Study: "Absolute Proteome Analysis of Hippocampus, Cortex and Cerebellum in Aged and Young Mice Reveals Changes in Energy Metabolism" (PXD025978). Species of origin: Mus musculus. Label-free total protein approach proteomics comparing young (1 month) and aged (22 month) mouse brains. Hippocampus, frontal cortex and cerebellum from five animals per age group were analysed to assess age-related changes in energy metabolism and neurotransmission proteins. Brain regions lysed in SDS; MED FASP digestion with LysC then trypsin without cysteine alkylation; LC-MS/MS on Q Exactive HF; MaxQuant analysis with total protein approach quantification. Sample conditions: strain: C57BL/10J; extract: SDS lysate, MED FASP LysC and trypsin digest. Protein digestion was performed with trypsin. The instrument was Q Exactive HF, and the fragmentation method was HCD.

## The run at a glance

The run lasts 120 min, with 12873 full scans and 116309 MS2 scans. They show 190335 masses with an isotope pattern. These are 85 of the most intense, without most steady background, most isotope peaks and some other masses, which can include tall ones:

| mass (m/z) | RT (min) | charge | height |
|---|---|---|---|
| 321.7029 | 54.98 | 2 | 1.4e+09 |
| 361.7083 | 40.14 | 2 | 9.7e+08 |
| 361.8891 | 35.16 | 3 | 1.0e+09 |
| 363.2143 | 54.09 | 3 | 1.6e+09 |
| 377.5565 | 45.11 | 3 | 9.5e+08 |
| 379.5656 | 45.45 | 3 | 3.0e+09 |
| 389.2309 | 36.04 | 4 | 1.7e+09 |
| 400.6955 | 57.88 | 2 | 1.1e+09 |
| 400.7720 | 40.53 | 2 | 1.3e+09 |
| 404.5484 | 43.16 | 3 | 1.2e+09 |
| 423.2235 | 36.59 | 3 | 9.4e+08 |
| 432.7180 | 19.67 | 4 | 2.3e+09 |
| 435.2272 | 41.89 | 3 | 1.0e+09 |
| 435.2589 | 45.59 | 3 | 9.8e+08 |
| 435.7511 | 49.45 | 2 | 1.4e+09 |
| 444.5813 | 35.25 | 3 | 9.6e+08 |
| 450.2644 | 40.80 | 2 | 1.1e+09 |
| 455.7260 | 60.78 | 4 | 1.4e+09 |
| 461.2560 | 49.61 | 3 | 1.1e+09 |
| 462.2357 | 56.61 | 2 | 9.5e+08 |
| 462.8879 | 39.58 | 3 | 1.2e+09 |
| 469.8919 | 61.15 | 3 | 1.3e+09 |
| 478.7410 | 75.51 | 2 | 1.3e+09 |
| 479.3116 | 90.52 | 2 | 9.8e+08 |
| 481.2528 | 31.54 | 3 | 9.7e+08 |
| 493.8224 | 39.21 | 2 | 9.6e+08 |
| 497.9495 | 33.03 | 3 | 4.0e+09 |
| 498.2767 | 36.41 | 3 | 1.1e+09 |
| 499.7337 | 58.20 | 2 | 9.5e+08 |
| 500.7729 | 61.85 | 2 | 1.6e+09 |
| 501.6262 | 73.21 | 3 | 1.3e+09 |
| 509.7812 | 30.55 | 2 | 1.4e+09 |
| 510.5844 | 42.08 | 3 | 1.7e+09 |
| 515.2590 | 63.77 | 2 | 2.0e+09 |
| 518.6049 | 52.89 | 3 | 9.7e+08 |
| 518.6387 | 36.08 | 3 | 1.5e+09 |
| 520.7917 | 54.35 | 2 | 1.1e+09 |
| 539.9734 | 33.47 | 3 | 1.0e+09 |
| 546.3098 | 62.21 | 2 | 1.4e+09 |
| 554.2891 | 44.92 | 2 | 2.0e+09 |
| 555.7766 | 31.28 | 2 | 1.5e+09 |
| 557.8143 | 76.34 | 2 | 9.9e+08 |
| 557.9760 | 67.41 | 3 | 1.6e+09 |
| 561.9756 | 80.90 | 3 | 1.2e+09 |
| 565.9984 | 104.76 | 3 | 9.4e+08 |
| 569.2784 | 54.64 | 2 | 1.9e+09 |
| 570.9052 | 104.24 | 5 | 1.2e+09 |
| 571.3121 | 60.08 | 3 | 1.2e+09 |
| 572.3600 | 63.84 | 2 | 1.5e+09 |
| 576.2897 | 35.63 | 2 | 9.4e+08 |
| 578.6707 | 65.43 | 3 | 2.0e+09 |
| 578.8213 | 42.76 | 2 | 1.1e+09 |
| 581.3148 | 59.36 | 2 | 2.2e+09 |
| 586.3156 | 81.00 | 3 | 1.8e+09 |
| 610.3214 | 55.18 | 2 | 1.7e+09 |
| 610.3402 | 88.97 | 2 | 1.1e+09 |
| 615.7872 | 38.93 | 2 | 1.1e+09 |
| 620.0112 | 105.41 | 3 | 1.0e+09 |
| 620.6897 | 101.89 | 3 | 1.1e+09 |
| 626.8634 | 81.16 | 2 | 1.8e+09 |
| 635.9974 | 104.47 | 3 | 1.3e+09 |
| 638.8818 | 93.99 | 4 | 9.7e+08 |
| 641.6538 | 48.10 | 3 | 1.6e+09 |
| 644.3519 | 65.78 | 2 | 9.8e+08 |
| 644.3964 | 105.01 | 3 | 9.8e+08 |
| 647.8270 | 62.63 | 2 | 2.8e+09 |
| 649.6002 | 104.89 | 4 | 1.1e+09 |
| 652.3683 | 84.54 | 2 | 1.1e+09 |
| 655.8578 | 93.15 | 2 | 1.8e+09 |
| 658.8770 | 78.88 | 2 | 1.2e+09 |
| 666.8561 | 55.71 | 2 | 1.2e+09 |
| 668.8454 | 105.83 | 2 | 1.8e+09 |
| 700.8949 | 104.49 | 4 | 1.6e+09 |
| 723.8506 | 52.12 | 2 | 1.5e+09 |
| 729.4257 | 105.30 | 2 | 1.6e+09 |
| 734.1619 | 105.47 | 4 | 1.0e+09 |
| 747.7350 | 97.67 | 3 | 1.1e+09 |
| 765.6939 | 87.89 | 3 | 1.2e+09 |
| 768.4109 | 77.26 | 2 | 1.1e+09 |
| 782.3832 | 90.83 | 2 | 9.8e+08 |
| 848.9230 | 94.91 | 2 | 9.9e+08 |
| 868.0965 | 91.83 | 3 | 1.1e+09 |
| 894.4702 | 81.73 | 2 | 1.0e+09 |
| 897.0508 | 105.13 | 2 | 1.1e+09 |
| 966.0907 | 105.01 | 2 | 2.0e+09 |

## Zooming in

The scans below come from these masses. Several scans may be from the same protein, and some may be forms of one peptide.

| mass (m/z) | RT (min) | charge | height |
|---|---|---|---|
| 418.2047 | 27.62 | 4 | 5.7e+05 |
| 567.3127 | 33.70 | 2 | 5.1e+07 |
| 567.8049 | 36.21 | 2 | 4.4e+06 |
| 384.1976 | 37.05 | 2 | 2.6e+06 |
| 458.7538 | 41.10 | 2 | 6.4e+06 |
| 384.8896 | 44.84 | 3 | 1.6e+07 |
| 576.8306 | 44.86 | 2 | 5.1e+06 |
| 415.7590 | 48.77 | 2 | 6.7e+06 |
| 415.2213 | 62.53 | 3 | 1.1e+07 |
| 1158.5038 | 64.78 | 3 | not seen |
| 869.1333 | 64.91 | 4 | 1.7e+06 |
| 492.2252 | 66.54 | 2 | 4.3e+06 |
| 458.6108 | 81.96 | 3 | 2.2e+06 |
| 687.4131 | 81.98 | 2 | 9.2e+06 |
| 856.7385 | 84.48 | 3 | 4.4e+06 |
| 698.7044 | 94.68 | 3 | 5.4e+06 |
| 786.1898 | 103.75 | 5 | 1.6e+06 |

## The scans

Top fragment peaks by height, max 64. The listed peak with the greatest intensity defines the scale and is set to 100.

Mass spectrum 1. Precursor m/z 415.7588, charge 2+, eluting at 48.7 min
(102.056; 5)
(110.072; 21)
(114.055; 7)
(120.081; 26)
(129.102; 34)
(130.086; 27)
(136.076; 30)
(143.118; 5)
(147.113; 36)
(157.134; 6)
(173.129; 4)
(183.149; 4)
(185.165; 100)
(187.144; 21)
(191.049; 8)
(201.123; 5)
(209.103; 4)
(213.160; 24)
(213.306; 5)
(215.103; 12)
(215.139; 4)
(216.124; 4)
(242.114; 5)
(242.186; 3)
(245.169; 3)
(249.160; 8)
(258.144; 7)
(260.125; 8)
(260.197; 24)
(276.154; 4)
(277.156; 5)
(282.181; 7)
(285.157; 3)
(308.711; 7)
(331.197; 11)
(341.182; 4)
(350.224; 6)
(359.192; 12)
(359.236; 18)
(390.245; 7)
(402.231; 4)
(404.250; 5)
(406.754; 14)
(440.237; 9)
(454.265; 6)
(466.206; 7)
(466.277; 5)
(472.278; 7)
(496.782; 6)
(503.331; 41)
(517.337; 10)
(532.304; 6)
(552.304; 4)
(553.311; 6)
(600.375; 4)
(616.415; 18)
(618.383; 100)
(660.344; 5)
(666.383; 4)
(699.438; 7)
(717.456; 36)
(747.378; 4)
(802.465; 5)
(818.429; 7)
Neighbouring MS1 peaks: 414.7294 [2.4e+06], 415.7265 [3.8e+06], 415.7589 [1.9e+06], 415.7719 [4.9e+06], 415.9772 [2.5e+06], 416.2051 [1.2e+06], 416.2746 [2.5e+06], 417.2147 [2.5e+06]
Peak annotations: 503.331 is y4+ | 147.113 is y1+ | 717.456 is y6+ | 129.102 is y1-H2O+ | 130.086 is y1-NH3+ | 616.415 is y5+ | 359.236 is y6++ | 406.754 is prec-H2O++ | 215.103 is b2+ | 390.245 is y3+ | 308.711 is y5++ | 114.055 is b1+
Best candidate: [Acetyl]-ATLLRSK (fairly high) / VDLLSRK (very low)
The fragments do not clearly separate these candidates.
Protein: Vesicular inhibitory amino acid transporter (Slc32a1, O35633)

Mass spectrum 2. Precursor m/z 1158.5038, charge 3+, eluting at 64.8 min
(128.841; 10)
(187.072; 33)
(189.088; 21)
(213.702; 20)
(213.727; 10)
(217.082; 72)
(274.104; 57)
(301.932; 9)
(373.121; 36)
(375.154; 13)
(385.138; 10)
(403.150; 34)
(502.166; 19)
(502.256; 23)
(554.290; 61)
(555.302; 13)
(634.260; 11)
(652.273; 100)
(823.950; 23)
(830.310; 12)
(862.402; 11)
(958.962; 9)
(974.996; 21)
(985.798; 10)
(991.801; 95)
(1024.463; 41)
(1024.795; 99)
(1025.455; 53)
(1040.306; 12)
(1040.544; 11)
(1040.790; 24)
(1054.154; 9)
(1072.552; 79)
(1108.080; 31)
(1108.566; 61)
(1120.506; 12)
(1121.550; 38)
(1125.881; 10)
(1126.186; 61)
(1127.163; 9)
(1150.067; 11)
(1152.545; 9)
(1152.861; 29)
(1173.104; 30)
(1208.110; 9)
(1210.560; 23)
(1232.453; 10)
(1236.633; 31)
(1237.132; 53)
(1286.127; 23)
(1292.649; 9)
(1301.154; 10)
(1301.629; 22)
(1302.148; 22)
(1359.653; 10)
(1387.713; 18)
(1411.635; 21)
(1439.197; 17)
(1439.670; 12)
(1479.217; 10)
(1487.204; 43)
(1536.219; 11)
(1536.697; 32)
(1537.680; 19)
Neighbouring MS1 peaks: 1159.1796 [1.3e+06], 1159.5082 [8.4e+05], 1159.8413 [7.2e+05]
Peak annotations: 652.273 is y6+ | 1072.552 is y21-H3PO4++ | 217.082 is b2+ | 554.290 is y6-H3PO4+ | 274.104 is b3+ | 1237.132 is y25-H3PO4++ isotope | 1487.204 is y30-H3PO4++ | 1121.550 is y21++ | 373.121 is internal-PCGD | 403.150 is b4+ | 1236.633 is y25-H3PO4++ | 1108.080 is y22-H3PO4++ | 823.950 is y16-H3PO4++ | 1411.635 is b28++ | 189.088 is a2+ | 502.166 is internal-PCGDE | 375.154 is a4+ | 1536.219 is y30++ | 862.402 is y8+ | 634.260 is y6-H2O+ | 1232.453 is b13+ | 385.138 is b4-H2O+ | 1301.154 is y26-H3PO4++ | 1208.110 is y24-H3PO4++ | 958.962 is y18++
Best candidate: SEGEPCGDEGAEAPVEGDIHYQRGGAPLPPSGS[Phospho]K (low) / SEGEPCGDEGAEAPVEGDIHYQRGGAPLPPS[Phospho]GSK (very low)
These differ only in where the modification sits.
Protein: Vesicular inhibitory amino acid transporter (Slc32a1, O35633)

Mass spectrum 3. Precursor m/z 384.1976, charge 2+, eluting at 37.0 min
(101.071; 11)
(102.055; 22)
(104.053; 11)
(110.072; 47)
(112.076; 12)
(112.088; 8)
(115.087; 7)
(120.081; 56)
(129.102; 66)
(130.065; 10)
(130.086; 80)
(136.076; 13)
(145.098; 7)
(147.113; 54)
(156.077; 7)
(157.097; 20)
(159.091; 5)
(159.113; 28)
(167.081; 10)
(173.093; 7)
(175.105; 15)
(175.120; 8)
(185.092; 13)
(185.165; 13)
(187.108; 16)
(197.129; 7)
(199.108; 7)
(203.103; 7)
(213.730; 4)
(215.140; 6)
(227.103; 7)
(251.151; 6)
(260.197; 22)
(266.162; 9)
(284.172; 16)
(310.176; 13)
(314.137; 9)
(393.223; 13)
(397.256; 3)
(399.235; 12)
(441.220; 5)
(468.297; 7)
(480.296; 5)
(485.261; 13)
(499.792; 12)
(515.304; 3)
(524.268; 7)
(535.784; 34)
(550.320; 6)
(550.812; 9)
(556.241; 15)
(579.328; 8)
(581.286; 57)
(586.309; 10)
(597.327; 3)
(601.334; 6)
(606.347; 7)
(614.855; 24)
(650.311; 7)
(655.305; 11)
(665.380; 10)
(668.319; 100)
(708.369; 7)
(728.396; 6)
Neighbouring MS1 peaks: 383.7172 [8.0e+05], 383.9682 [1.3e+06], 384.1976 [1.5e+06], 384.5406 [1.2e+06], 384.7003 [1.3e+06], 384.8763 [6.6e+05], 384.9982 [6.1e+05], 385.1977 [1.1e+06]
Peak annotations: 668.319 is y6+ | 581.286 is y5+ | 120.081 is imm. F | 159.113 is a2+ | 187.108 is b2+ | 393.223 is y3+ | 104.053 is imm. M | 175.120 is y1+ | 112.088 is imm. R-NH3 | 524.268 is y4+ | 650.311 is y6-H2O+
Best candidate: VSGMFAR (high)
Protein: Vesicular inhibitory amino acid transporter (Slc32a1, O35633)

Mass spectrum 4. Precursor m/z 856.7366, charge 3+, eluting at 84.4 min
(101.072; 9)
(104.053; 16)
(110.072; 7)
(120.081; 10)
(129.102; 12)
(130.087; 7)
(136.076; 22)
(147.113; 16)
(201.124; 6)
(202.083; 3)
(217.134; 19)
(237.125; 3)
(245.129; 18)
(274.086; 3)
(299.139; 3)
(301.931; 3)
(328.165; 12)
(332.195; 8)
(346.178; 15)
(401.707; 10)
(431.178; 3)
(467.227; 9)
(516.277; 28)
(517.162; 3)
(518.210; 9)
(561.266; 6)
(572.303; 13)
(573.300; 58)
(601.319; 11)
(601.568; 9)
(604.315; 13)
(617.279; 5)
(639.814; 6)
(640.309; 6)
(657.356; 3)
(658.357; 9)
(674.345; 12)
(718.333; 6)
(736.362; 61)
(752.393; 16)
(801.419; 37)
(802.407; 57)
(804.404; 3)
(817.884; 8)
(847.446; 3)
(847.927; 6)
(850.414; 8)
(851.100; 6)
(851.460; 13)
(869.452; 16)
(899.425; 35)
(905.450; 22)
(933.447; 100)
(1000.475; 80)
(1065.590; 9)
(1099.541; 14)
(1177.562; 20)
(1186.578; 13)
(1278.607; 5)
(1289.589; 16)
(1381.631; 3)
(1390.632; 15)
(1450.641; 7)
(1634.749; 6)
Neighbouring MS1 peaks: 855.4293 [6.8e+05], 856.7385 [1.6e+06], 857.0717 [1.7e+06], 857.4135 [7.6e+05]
Peak annotations: 933.447 is b8+ | 1000.475 is y9+ | 736.362 is y7+ | 573.300 is y6+ | 802.407 is b7+ | 899.425 is y8+ | 516.277 is y5+ | 905.450 is a8+ | 136.076 is imm. Y | 1177.562 is b10+ | 217.134 is internal-PF-CO | 245.129 is internal-PF | 147.113 is y1+ | 104.053 is imm. M | 1289.589 is y12+ | 1390.632 is y13+ | 346.178 is internal-PFT | 1099.541 is y10+ | 1186.578 is y11+ | 129.102 is y1-H2O+ | 328.165 is internal-PFT-H2O | 674.345 is b6+ | 120.081 is imm. F | 401.707 is b7++ | 101.072 is imm. Q | 467.227 is b8++ | 332.195 is y3+ | 817.884 is y15++ | 130.087 is y1-NH3+ | 1450.641 is b13-H2O+ | 1634.749 is y15+ | 640.309 is b11++ isotope | 639.814 is b11++ | 561.266 is b5+ | 201.124 is internal-VT | 1278.607 is b11+ | 1381.631 is b12+
Best candidate: TTRSDIQMPFTCSVTYYGPSGQK picked at isotope +1 (high)
Protein: CD166 antigen (Alcam, Q61490)

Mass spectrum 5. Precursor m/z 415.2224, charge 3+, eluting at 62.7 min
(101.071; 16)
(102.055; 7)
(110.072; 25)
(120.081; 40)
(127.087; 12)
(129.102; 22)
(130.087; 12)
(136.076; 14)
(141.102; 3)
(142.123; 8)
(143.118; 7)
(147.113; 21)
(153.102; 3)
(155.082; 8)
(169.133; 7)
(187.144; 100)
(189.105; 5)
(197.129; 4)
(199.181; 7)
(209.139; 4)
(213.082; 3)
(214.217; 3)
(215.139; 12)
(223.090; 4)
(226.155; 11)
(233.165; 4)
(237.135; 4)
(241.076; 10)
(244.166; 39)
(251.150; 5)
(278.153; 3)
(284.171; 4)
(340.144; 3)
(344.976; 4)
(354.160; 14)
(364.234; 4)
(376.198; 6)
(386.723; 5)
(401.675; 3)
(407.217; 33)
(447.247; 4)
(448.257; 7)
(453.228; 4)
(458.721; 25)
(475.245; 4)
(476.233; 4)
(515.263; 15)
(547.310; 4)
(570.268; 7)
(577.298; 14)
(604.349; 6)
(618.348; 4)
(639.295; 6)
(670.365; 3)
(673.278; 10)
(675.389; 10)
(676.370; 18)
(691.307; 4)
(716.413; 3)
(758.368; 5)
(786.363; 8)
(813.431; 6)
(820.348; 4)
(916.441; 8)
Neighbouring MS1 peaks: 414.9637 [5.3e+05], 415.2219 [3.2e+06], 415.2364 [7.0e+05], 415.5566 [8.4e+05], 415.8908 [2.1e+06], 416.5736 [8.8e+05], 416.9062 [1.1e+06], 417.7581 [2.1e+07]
Peak annotations: 187.144 is a2+ | 120.081 is imm. F | 244.166 is y2+ | 407.217 is y7++ | 110.072 is imm. H | 458.721 is y8++ | 129.102 is y1-H2O+ | 147.113 is y1+ | 676.370 is y6+ | 515.263 is y9++ | 577.298 is y5+ | 354.160 is internal-ICH | 130.087 is y1-NH3+ | 215.139 is b2+ | 226.155 is y2-H2O+ | 241.076 is internal-CH | 916.441 is y8+ | 102.055 is imm. E | 448.257 is y4+ | 813.431 is y7+ | 453.228 is internal-ICHV | 209.139 is internal-HV-CO | 237.135 is internal-HV | 197.129 is b2-H2O+ | 213.082 is internal-CH-CO | 340.144 is internal-CHV
Best candidate: TIICHVEGFPK (high)
Protein: CD166 antigen (Alcam, Q61490)

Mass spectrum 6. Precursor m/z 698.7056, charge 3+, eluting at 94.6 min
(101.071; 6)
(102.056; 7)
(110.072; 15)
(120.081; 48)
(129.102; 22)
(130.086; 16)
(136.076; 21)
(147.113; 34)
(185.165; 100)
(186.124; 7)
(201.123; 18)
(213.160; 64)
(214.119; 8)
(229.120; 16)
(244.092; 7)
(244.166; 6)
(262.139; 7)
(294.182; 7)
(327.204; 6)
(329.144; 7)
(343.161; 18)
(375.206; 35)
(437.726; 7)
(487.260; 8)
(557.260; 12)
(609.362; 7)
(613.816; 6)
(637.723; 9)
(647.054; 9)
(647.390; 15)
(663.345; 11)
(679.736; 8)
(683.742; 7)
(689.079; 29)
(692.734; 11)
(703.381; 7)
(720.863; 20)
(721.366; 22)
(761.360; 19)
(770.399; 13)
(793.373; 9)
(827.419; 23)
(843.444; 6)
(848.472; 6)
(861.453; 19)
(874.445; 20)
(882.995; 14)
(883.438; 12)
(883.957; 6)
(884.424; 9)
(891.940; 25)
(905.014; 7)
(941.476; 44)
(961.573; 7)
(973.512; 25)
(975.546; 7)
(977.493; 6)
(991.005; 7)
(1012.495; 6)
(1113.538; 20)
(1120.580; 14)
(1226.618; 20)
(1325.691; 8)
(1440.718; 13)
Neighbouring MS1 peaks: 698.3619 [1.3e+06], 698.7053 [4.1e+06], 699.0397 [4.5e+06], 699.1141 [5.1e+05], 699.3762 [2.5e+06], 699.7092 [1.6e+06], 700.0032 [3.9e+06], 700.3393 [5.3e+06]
Peak annotations: 120.081 is imm. F | 375.206 is y3+ | 147.113 is y1+ | 973.512 is b8+ | 129.102 is y1-H2O+ | 136.076 is imm. Y | 874.445 is b7+ | 761.360 is b6+ | 861.453 is y9+ | 130.086 is y1-NH3+ | 1120.580 is b9+ | 487.260 is b8++ | 437.726 is b7++ | 703.381 is y7+ | 102.056 is imm. E | 101.071 is imm. Q | 843.444 is y9-H2O+
Best candidate: RSQYPEIVFLGTGSAIPMK (fairly high)
Protein: Zinc phosphodiesterase ELAC protein 2 (Elac2, Q80Y81)
Likely also present: LVVENVDVLTQMRTSFDK (3+, m/z 698.70): 213.160 is b2+ | 262.139 is y2+ | 1012.495 is y8+ | 1113.538 is y9+ | 1226.618 is y10+ | 1325.691 is y11+ | 1440.718 is y12+

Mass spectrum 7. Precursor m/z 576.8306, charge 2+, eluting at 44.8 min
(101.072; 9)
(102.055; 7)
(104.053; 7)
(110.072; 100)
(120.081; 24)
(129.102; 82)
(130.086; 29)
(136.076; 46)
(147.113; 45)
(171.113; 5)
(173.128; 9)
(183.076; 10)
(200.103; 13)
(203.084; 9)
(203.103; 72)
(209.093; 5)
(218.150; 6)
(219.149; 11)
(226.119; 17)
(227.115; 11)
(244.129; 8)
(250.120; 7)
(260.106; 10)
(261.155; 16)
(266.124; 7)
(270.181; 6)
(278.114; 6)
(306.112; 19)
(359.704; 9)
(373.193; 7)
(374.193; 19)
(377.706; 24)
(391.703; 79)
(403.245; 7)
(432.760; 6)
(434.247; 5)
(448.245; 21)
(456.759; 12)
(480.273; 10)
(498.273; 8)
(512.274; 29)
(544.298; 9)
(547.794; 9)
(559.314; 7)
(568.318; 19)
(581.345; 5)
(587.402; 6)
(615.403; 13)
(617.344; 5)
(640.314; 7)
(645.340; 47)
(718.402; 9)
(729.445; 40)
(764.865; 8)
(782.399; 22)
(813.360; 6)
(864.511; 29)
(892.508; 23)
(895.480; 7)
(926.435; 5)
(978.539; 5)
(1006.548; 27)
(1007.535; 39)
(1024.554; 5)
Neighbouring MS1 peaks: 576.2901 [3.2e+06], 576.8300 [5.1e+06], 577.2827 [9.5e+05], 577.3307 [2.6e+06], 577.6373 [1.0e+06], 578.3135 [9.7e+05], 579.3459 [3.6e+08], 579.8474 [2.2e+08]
Peak annotations: 129.102 is y1-H2O+ | 136.076 is imm. Y | 147.113 is y1+ | 729.445 is b6+ | 864.511 is a7+ | 130.086 is y1-NH3+ | 1006.548 is b8+ | 120.081 is imm. F | 892.508 is b7+ | 568.318 is prec-NH3++ | 261.155 is y2+ | 615.403 is b5+ | 219.149 is a2+ | 244.129 is y2-NH3+ | 403.245 is b3+ | 587.402 is a5+
Best candidate: FVRLVNYNK (high)
Protein: T-complex protein 11-like protein 1 (Tcp11l1, Q8BTG3)

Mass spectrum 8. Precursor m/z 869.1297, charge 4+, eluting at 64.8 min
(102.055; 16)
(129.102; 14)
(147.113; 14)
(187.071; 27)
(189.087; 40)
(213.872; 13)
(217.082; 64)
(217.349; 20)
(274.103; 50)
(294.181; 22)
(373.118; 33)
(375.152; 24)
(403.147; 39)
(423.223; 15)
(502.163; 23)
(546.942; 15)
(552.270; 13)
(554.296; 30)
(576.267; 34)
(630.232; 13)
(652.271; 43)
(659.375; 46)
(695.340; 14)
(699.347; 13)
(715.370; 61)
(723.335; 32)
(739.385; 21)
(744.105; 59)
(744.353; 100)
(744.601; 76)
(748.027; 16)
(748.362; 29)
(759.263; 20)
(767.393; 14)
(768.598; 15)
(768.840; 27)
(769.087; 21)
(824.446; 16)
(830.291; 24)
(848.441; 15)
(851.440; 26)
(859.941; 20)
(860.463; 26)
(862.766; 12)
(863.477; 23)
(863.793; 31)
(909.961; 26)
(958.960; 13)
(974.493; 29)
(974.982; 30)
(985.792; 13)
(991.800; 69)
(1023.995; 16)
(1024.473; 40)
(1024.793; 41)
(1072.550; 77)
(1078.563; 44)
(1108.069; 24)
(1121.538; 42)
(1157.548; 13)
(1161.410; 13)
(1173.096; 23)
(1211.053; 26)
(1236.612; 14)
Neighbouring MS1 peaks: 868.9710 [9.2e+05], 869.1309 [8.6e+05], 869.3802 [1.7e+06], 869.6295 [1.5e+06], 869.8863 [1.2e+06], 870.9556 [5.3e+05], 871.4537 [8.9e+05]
Peak annotations: 1072.550 is y21-H3PO4++ | 217.082 is b2+ | 274.103 is b3+ | 652.271 is y6+ | 1121.538 is y21++ | 189.087 is a2+ | 403.147 is b4+ | 373.118 is internal-PCGD | 554.296 is y6-H3PO4+ | 974.493 is y19-H3PO4++ | 748.362 is y21+++ isotope | 909.961 is y18-H3PO4++ | 1108.069 is y22-H3PO4++ | 375.152 is a4+ | 502.163 is internal-PCGDE | 102.055 is imm. E | 748.027 is y21+++ | 129.102 is y1-H2O+ | 767.393 is y15-H3PO4++ | 147.113 is y1+ | 1236.612 is y25-H3PO4++ | 958.960 is y18++ | 1161.410 is b12+
Best candidate: SEGEPCGDEGAEAPVEGDIHYQRGGAPLPPS[Phospho]GSK (low) / SEGEPCGDEGAEAPVEGDIHYQRGGAPLPPSGS[Phospho]K (low)
These differ only in where the modification sits.
Protein: Vesicular inhibitory amino acid transporter (Slc32a1, O35633)

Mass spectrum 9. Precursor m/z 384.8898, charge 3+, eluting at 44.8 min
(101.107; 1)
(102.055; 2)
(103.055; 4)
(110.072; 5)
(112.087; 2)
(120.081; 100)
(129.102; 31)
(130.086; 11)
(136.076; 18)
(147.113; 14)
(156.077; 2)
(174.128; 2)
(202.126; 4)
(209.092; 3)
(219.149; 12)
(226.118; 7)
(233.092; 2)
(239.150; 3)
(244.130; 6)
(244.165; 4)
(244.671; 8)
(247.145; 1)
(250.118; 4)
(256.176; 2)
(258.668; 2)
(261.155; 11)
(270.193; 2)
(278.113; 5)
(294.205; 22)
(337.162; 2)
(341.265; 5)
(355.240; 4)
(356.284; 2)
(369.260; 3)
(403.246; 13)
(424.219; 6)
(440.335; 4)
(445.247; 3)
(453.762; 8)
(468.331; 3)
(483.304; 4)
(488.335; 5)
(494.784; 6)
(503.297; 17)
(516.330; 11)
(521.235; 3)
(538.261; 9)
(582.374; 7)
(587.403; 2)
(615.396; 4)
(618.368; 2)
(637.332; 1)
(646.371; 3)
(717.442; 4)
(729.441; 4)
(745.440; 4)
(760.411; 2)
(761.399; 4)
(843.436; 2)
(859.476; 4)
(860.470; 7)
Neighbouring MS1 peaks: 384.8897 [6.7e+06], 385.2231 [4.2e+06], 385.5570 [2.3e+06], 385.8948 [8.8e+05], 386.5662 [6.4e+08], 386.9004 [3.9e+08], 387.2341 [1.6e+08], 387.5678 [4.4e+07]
The same neutral mass as scan 7, at another charge and at about the same time. Shared peaks include that scan's b3+, b5+, b6+, y1+ and y2+.
Peak annotations: 120.081 is imm. F | 129.102 is y1-H2O+ | 136.076 is imm. Y | 503.297 is y8++ | 147.113 is y1+ | 403.246 is b3+ | 219.149 is a2+ | 261.155 is y2+ | 130.086 is y1-NH3+ | 516.330 is b4+ | 538.261 is y4+ | 453.762 is y7++ | 244.130 is y2-NH3+ | 424.219 is y3+ | 494.784 is y8-NH3++ | 488.335 is a4+ | 278.113 is internal-NY | 202.126 is b3++ | 250.118 is internal-NY-CO | 729.441 is b6+ | 483.304 is internal-RLVN | 615.396 is b5+ | 468.331 is internal-VRLV | 445.247 is y7-NH3++ | 521.235 is y4-NH3+ | 369.260 is internal-VRL | 587.403 is a5+ | 256.176 is internal-VR | 112.087 is imm. R-NH3 | 258.668 is b4++ | 270.193 is internal-RL | 247.145 is b2+ | 637.332 is y5+ | 101.107 is imm. K
Best candidate: FVRLVNYNK (high)
Protein: T-complex protein 11-like protein 1 (Tcp11l1, Q8BTG3)

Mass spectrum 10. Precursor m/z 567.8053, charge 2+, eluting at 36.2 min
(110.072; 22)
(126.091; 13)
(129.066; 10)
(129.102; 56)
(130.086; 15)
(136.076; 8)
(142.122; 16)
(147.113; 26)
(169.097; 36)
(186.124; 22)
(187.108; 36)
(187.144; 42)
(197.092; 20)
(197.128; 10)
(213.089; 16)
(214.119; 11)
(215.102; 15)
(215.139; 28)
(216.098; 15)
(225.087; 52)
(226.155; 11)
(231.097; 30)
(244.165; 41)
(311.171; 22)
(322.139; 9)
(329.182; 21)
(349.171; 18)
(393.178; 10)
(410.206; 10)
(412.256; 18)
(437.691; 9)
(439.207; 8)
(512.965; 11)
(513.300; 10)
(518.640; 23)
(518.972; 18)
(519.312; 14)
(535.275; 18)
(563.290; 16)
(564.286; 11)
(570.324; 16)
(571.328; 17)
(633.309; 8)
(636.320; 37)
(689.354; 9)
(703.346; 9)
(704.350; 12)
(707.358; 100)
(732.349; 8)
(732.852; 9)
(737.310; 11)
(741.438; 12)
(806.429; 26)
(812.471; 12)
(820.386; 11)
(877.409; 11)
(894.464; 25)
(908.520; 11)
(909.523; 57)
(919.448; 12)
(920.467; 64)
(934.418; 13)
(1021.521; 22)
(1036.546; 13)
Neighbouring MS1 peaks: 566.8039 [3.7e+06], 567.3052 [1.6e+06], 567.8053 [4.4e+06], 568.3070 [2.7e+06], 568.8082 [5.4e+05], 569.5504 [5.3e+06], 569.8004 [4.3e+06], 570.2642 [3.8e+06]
Peak annotations: 707.358 is y7+ | 920.467 is y9+ | 129.102 is y1-H2O+ | 187.144 is a2+ | 636.320 is y6+ | 215.139 is b2+ | 806.429 is y8+ | 147.113 is y1+ | 1021.521 is y10+ | 311.171 is b3-H2O+ | 329.182 is b3+ | 349.171 is y3+ | 535.275 is y5+ | 130.086 is y1-NH3+ | 197.128 is b2-H2O+ | 689.354 is y7-H2O+
Best candidate: LTNVATSVSN[Deamidated]K (high)
Protein: Vesicular inhibitory amino acid transporter (Slc32a1, O35633)

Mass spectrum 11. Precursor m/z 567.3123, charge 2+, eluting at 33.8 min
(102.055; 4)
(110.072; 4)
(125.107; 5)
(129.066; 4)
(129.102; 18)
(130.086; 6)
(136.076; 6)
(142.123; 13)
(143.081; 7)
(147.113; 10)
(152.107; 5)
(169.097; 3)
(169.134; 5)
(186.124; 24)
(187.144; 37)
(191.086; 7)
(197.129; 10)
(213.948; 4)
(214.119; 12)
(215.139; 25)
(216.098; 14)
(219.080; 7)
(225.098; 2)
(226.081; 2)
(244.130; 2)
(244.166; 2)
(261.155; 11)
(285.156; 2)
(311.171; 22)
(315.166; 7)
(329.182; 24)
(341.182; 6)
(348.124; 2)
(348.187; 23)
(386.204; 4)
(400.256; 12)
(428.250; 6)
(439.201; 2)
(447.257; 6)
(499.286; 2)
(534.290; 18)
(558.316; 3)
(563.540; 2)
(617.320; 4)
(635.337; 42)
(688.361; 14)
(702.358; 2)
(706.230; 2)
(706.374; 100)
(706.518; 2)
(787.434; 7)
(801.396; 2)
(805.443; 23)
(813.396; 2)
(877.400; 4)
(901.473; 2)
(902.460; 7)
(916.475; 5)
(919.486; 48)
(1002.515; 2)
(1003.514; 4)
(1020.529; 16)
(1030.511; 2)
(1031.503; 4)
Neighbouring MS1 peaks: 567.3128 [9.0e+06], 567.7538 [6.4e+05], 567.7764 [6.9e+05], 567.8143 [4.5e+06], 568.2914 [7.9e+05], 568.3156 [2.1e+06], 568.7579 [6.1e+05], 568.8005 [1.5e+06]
Relative to scan 10, the neutral mass is about 0.99 Da lighter. Shared peaks include that scan's b2+, b3+ and y1+. Moved by the same mass: scan 10's y3+ to 348.187, y5+ to 534.290, y6+ to 635.337, y7+ to 706.374, y8+ to 805.443.
Peak annotations: 706.374 is y7+ | 919.486 is y9+ | 635.337 is y6+ | 187.144 is a2+ | 215.139 is b2+ | 186.124 is internal-NV-CO | 329.182 is b3+ | 348.187 is y3+ | 805.443 is y8+ | 311.171 is b3-H2O+ | 129.102 is y1-H2O+ | 534.290 is y5+ | 1020.529 is y10+ | 216.098 is internal-TN | 688.361 is y7-H2O+ | 214.119 is internal-NV | 400.256 is a4+ | 261.155 is y2+ | 147.113 is y1+ | 197.129 is b2-H2O+ | 315.166 is internal-TNV | 787.434 is y8-H2O+ | 902.460 is y9-NH3+ | 447.257 is y4+ | 130.086 is y1-NH3+ | 428.250 is b4+ | 386.204 is internal-TNVA | 1003.514 is y10-NH3+ | 617.320 is y6-H2O+ | 244.130 is y2-NH3+ | 1002.515 is y10-H2O+ | 285.156 is internal-NVA | 499.286 is b5+ | 901.473 is y9-H2O+
Best candidate: LTNVATSVSNK (high)
Protein: Vesicular inhibitory amino acid transporter (Slc32a1, O35633)

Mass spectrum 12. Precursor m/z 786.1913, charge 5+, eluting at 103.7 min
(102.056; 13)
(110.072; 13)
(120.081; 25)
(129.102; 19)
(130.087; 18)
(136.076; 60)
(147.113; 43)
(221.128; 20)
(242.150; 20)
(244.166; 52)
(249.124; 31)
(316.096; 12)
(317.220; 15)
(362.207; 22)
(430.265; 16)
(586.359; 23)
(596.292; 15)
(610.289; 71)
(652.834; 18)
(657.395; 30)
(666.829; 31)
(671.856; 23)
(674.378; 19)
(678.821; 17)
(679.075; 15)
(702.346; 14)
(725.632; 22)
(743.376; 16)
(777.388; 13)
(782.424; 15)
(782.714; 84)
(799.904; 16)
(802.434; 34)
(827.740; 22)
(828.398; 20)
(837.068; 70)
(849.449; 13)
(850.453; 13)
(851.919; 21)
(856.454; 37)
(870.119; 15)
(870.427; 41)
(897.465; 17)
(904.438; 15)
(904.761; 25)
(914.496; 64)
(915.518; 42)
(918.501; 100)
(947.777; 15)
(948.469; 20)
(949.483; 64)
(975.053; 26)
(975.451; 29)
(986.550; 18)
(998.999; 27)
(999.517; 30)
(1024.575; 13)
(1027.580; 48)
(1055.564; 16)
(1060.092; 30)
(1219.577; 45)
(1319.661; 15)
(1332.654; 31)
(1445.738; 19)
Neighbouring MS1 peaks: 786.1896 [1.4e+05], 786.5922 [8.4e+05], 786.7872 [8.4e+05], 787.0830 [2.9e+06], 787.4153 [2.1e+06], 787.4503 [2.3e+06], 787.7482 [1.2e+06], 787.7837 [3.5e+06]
Peak annotations: 782.714 is b21+++ | 837.068 is b22+++ | 136.076 is imm. Y | 147.113 is y1+ | 915.518 is y8+ | 802.434 is y7+ | 120.081 is imm. F | 671.856 is b12-H2O++ | 129.102 is y1-H2O+ | 674.378 is y6+ | 986.550 is y9+ | 130.087 is y1-NH3+ | 1319.661 is y12+ | 904.438 is b24+++ | 317.220 is y3+ | 102.056 is imm. E | 110.072 is imm. H | 849.449 is b15++
Best candidate: DNIRLRSSPSFSSLHYQDAGNYVCETALQEVEGLK (fairly high)
Protein: CD166 antigen (Alcam, Q61490)

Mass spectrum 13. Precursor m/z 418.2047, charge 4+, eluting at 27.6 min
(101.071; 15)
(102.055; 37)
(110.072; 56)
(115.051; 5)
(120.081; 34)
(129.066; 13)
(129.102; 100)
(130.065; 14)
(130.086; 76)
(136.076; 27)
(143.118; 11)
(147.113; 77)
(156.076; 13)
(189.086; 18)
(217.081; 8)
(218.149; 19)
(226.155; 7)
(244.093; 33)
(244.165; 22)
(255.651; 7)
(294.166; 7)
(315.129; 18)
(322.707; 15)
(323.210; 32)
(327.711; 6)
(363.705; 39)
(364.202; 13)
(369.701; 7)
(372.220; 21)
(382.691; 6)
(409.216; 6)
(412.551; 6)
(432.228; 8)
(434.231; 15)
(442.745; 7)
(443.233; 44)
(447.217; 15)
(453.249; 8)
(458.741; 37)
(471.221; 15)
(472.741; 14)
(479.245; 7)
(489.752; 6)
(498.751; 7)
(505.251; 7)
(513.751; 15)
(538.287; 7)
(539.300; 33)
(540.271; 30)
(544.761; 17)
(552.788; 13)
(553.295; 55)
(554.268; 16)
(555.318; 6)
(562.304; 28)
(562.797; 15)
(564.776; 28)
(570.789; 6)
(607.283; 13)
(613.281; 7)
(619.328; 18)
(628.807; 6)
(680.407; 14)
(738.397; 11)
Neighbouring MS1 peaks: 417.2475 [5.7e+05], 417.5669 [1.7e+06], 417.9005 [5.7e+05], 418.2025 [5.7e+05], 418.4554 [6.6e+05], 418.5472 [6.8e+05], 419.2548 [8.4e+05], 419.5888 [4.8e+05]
Peak annotations: 129.102 is y1-H2O+ | 147.113 is y1+ | 130.086 is y1-NH3+ | 110.072 is imm. H | 443.233 is y8++ | 102.055 is imm. E | 120.081 is imm. F | 244.093 is b2+ | 564.776 is y11++ | 244.165 is y2+ | 315.129 is b3+ | 434.231 is y8-H2O++ | 471.221 is b5+ | 101.071 is imm. Q | 738.397 is y7+ | 498.751 is y9-H2O++ | 369.701 is y7++ | 226.155 is y2-H2O+ | 628.807 is y13++
Best candidate: DQAVGAGGEFGGHDKPK (high)
Protein: Vesicular inhibitory amino acid transporter (Slc32a1, O35633)

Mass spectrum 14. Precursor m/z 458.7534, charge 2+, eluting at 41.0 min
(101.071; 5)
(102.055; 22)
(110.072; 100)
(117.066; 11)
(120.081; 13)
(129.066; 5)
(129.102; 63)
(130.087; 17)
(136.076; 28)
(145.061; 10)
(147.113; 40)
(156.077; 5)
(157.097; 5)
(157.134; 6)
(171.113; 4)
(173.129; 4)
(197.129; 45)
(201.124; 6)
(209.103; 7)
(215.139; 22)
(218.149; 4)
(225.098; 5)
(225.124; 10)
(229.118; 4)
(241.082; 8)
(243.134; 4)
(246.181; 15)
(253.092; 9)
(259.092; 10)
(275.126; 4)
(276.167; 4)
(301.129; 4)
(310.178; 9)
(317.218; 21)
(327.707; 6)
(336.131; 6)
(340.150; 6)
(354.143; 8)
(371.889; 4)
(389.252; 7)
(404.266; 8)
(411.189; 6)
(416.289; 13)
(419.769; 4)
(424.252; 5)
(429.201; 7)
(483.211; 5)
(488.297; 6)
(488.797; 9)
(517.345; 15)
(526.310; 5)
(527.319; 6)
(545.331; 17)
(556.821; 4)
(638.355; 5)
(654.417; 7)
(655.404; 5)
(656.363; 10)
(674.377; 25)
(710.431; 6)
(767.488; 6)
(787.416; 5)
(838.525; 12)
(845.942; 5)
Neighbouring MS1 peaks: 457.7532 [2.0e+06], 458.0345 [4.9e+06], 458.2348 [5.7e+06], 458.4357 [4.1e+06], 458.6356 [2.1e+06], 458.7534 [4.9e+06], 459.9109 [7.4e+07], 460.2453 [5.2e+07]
Peak annotations: 129.102 is y1-H2O+ | 147.113 is y1+ | 674.377 is y6+ | 102.055 is a1+ | 215.139 is a2+ | 317.218 is y3+ | 130.087 is y1-NH3+ | 545.331 is y5+ | 246.181 is y2+ | 416.289 is y4+ | 225.124 is b2-H2O+ | 656.363 is y6-H2O+ | 429.201 is internal-EEVA | 527.319 is y5-H2O+ | 483.211 is b4-H2O+ | 243.134 is b2+
Best candidate: ELEEVAVK (high)
Protein: T-complex protein 11-like protein 1 (Tcp11l1, Q8BTG3)
Likely also present: SGVTDHYALDDHHALHLTRK (5+, m/z 458.04): 145.061 is b2+ | 404.266 is y3+ | 517.345 is y4+ | 767.488 is y6+ | 838.525 is y7+

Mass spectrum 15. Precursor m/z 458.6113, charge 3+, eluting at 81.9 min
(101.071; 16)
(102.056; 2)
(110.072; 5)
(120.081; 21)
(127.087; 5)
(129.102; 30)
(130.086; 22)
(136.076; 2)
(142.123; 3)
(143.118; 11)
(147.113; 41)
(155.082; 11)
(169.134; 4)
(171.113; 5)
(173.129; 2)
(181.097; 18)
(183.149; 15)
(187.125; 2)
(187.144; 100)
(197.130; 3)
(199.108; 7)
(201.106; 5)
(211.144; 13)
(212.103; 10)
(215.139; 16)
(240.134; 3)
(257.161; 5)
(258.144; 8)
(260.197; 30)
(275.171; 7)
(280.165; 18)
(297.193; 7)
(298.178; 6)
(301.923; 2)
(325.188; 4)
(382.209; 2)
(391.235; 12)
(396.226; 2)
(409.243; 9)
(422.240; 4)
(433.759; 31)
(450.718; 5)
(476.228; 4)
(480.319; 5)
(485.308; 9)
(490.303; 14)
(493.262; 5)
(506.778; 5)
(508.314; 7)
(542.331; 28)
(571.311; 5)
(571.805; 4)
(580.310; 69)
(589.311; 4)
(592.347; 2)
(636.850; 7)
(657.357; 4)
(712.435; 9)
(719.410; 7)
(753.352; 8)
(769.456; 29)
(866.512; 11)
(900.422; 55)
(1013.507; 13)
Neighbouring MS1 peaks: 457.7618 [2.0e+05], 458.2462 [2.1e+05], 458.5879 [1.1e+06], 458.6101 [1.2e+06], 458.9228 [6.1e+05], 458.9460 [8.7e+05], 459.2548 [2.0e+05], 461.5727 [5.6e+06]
Peak annotations: 147.113 is y1+ | 433.759 is y9++ | 129.102 is y1-H2O+ | 769.456 is y8+ | 542.331 is y5+ | 130.086 is y1-NH3+ | 280.165 is internal-PTV-H2O | 101.071 is imm. Q | 183.149 is a2+ | 490.303 is b5-H2O+ | 211.144 is b2+ | 391.235 is b4-H2O+ | 866.512 is y9+ | 212.103 is internal-PGG | 485.308 is y4+ | 409.243 is b4+ | 712.435 is y7+ | 258.144 is y2-NH3+ | 508.314 is b5+ | 275.171 is y2+ | 719.410 is b8+ | 298.178 is internal-PTV | 480.319 is a5+ | 257.161 is y2-H2O+ | 325.188 is internal-PGGL | 382.209 is internal-PGGLG | 396.226 is internal-GPIQ
Best candidate: PLPTVPGGLGPIQK (high)
Protein: T-complex protein 11-like protein 1 (Tcp11l1, Q8BTG3)

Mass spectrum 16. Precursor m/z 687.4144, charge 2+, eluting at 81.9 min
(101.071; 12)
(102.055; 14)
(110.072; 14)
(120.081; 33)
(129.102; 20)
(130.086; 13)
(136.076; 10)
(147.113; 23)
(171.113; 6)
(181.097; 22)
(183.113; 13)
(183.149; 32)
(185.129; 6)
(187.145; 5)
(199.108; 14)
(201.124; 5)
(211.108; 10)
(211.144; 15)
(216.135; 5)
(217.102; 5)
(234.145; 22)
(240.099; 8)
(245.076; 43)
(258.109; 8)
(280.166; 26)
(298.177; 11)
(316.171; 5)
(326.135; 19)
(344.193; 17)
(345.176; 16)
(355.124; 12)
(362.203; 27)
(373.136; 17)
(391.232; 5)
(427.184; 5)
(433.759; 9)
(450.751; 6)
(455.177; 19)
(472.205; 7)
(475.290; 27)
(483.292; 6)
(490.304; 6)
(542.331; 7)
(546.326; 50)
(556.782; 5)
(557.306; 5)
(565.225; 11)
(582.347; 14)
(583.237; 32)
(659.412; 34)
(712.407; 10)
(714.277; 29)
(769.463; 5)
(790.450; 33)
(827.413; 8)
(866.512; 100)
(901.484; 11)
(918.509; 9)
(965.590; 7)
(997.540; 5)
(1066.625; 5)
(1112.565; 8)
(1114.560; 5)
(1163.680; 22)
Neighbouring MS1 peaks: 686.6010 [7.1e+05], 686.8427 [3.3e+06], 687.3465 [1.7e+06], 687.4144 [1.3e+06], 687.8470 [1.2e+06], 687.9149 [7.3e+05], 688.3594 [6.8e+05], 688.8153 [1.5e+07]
Same neutral mass as scan 15, at another charge and at about the same time. Shared peaks include scan 15's b2+, y1+, y5+, y8+, y9+ and y9++.
Peak annotations: 866.512 is y9+ | 183.149 is a2+ | 280.166 is internal-PTV-H2O | 147.113 is y1+ | 1163.680 is y12+ | 129.102 is y1-H2O+ | 211.144 is b2+ | 582.347 is y12++ | 130.086 is y1-NH3+ | 101.071 is imm. Q | 298.177 is internal-PTV | 433.759 is y9++ | 965.590 is y10+ | 542.331 is y5+ | 490.304 is b5-H2O+ | 483.292 is y10++ | 769.463 is y8+ | 1066.625 is y11+ | 391.232 is b4-H2O+
Best candidate: PLPTVPGGLGPIQK (high)
Protein: T-complex protein 11-like protein 1 (Tcp11l1, Q8BTG3)

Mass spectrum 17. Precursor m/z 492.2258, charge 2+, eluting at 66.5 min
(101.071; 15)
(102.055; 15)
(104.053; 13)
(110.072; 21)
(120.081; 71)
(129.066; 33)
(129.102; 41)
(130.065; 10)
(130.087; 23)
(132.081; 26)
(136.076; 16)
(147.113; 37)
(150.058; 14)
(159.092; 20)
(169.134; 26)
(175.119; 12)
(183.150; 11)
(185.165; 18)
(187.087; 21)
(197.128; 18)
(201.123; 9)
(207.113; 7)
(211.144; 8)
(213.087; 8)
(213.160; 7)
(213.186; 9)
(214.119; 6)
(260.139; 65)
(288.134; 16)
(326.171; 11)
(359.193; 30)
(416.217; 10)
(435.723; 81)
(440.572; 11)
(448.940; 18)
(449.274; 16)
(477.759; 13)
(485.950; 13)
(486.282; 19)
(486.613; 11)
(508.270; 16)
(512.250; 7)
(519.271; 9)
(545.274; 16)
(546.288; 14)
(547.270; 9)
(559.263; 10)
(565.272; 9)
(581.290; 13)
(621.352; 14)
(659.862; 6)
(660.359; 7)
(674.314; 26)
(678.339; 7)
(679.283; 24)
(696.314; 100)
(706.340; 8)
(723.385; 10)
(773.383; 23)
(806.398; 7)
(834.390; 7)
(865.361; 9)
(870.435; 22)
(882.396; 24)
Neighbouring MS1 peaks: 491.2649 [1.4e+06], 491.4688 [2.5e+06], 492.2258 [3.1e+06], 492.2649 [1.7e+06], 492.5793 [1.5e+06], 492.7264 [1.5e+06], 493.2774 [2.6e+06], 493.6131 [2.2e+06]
Peak annotations: 696.314 is y5+ | 260.139 is a2+ | 129.102 is y1-H2O+ | 147.113 is y1+ | 882.396 is y6+ | 130.087 is y1-NH3+ | 159.092 is imm. W | 288.134 is b2+ | 104.053 is imm. M | 559.263 is b4+
Best candidate: TWRDM[Oxidation]MK (low) / TWRDMM[Oxidation]K (very low)
These differ only in where the modification sits.
Protein: Dynein axonemal heavy chain 7 (Dnah7c, A0A087WR13), if the peptide is right
Likely also present: LPVEWPDK (2+, m/z 492.26): 211.144 is b2+ | 359.193 is y3+ | 545.274 is y4+ | 674.314 is y5+ | 773.383 is y6+ | 870.435 is y7+

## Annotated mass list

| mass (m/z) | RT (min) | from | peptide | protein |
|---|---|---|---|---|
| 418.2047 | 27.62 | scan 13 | DQAVGAGGEFGGHDKPK | Slc32a1 |
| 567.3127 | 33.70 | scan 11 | LTNVATSVSNK | Slc32a1 |
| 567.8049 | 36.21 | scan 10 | LTNVATSVSN[Deamidated]K | Slc32a1 |
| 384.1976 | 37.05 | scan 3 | VSGMFAR | Slc32a1 |
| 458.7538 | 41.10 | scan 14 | ELEEVAVK | Tcp11l1 |
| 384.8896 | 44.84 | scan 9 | FVRLVNYNK | Tcp11l1 |
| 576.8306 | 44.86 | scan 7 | FVRLVNYNK | Tcp11l1 |
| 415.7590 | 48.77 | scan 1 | [Acetyl]-ATLLRSK | Slc32a1 |
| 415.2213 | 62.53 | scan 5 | TIICHVEGFPK | Alcam |
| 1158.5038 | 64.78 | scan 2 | SEGEPCGDEGAEAPVEGDIHYQRGGAPLPPSGS[Phospho]K (site uncertain) | Slc32a1 |
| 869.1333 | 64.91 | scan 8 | SEGEPCGDEGAEAPVEGDIHYQRGGAPLPPS[Phospho]GSK (site uncertain) | Slc32a1 |
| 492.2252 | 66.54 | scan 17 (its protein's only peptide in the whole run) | TWRDM[Oxidation]MK (only a guess) | Dnah7c, if the peptide is right (rests on one peptide) |
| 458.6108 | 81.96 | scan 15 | PLPTVPGGLGPIQK | Tcp11l1 |
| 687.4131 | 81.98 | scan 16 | PLPTVPGGLGPIQK | Tcp11l1 |
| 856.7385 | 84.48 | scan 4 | TTRSDIQMPFTCSVTYYGPSGQK picked at isotope +1 | Alcam |
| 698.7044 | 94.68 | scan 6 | RSQYPEIVFLGTGSAIPMK | Elac2 |
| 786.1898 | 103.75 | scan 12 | DNIRLRSSPSFSSLHYQDAGNYVCETALQEVEGLK | Alcam |

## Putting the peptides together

- Scans 1, 2, 3, 8, 10, 11 and 13: 5 peptides of Vesicular inhibitory amino acid transporter (Slc32a1, O35633). These scans cover residues 2-19, 24-30 and 65-115 of its 525 residues.
- Scans 4, 5 and 12: 3 peptides of CD166 antigen (Alcam, Q61490). These scans cover residues 209-231, 369-403 and 432-442 of its 583 residues.
- Scans 7, 9, 14, 15 and 16: 3 peptides of T-complex protein 11-like protein 1 (Tcp11l1, Q8BTG3). These scans cover residues 461-491 of its 509 residues.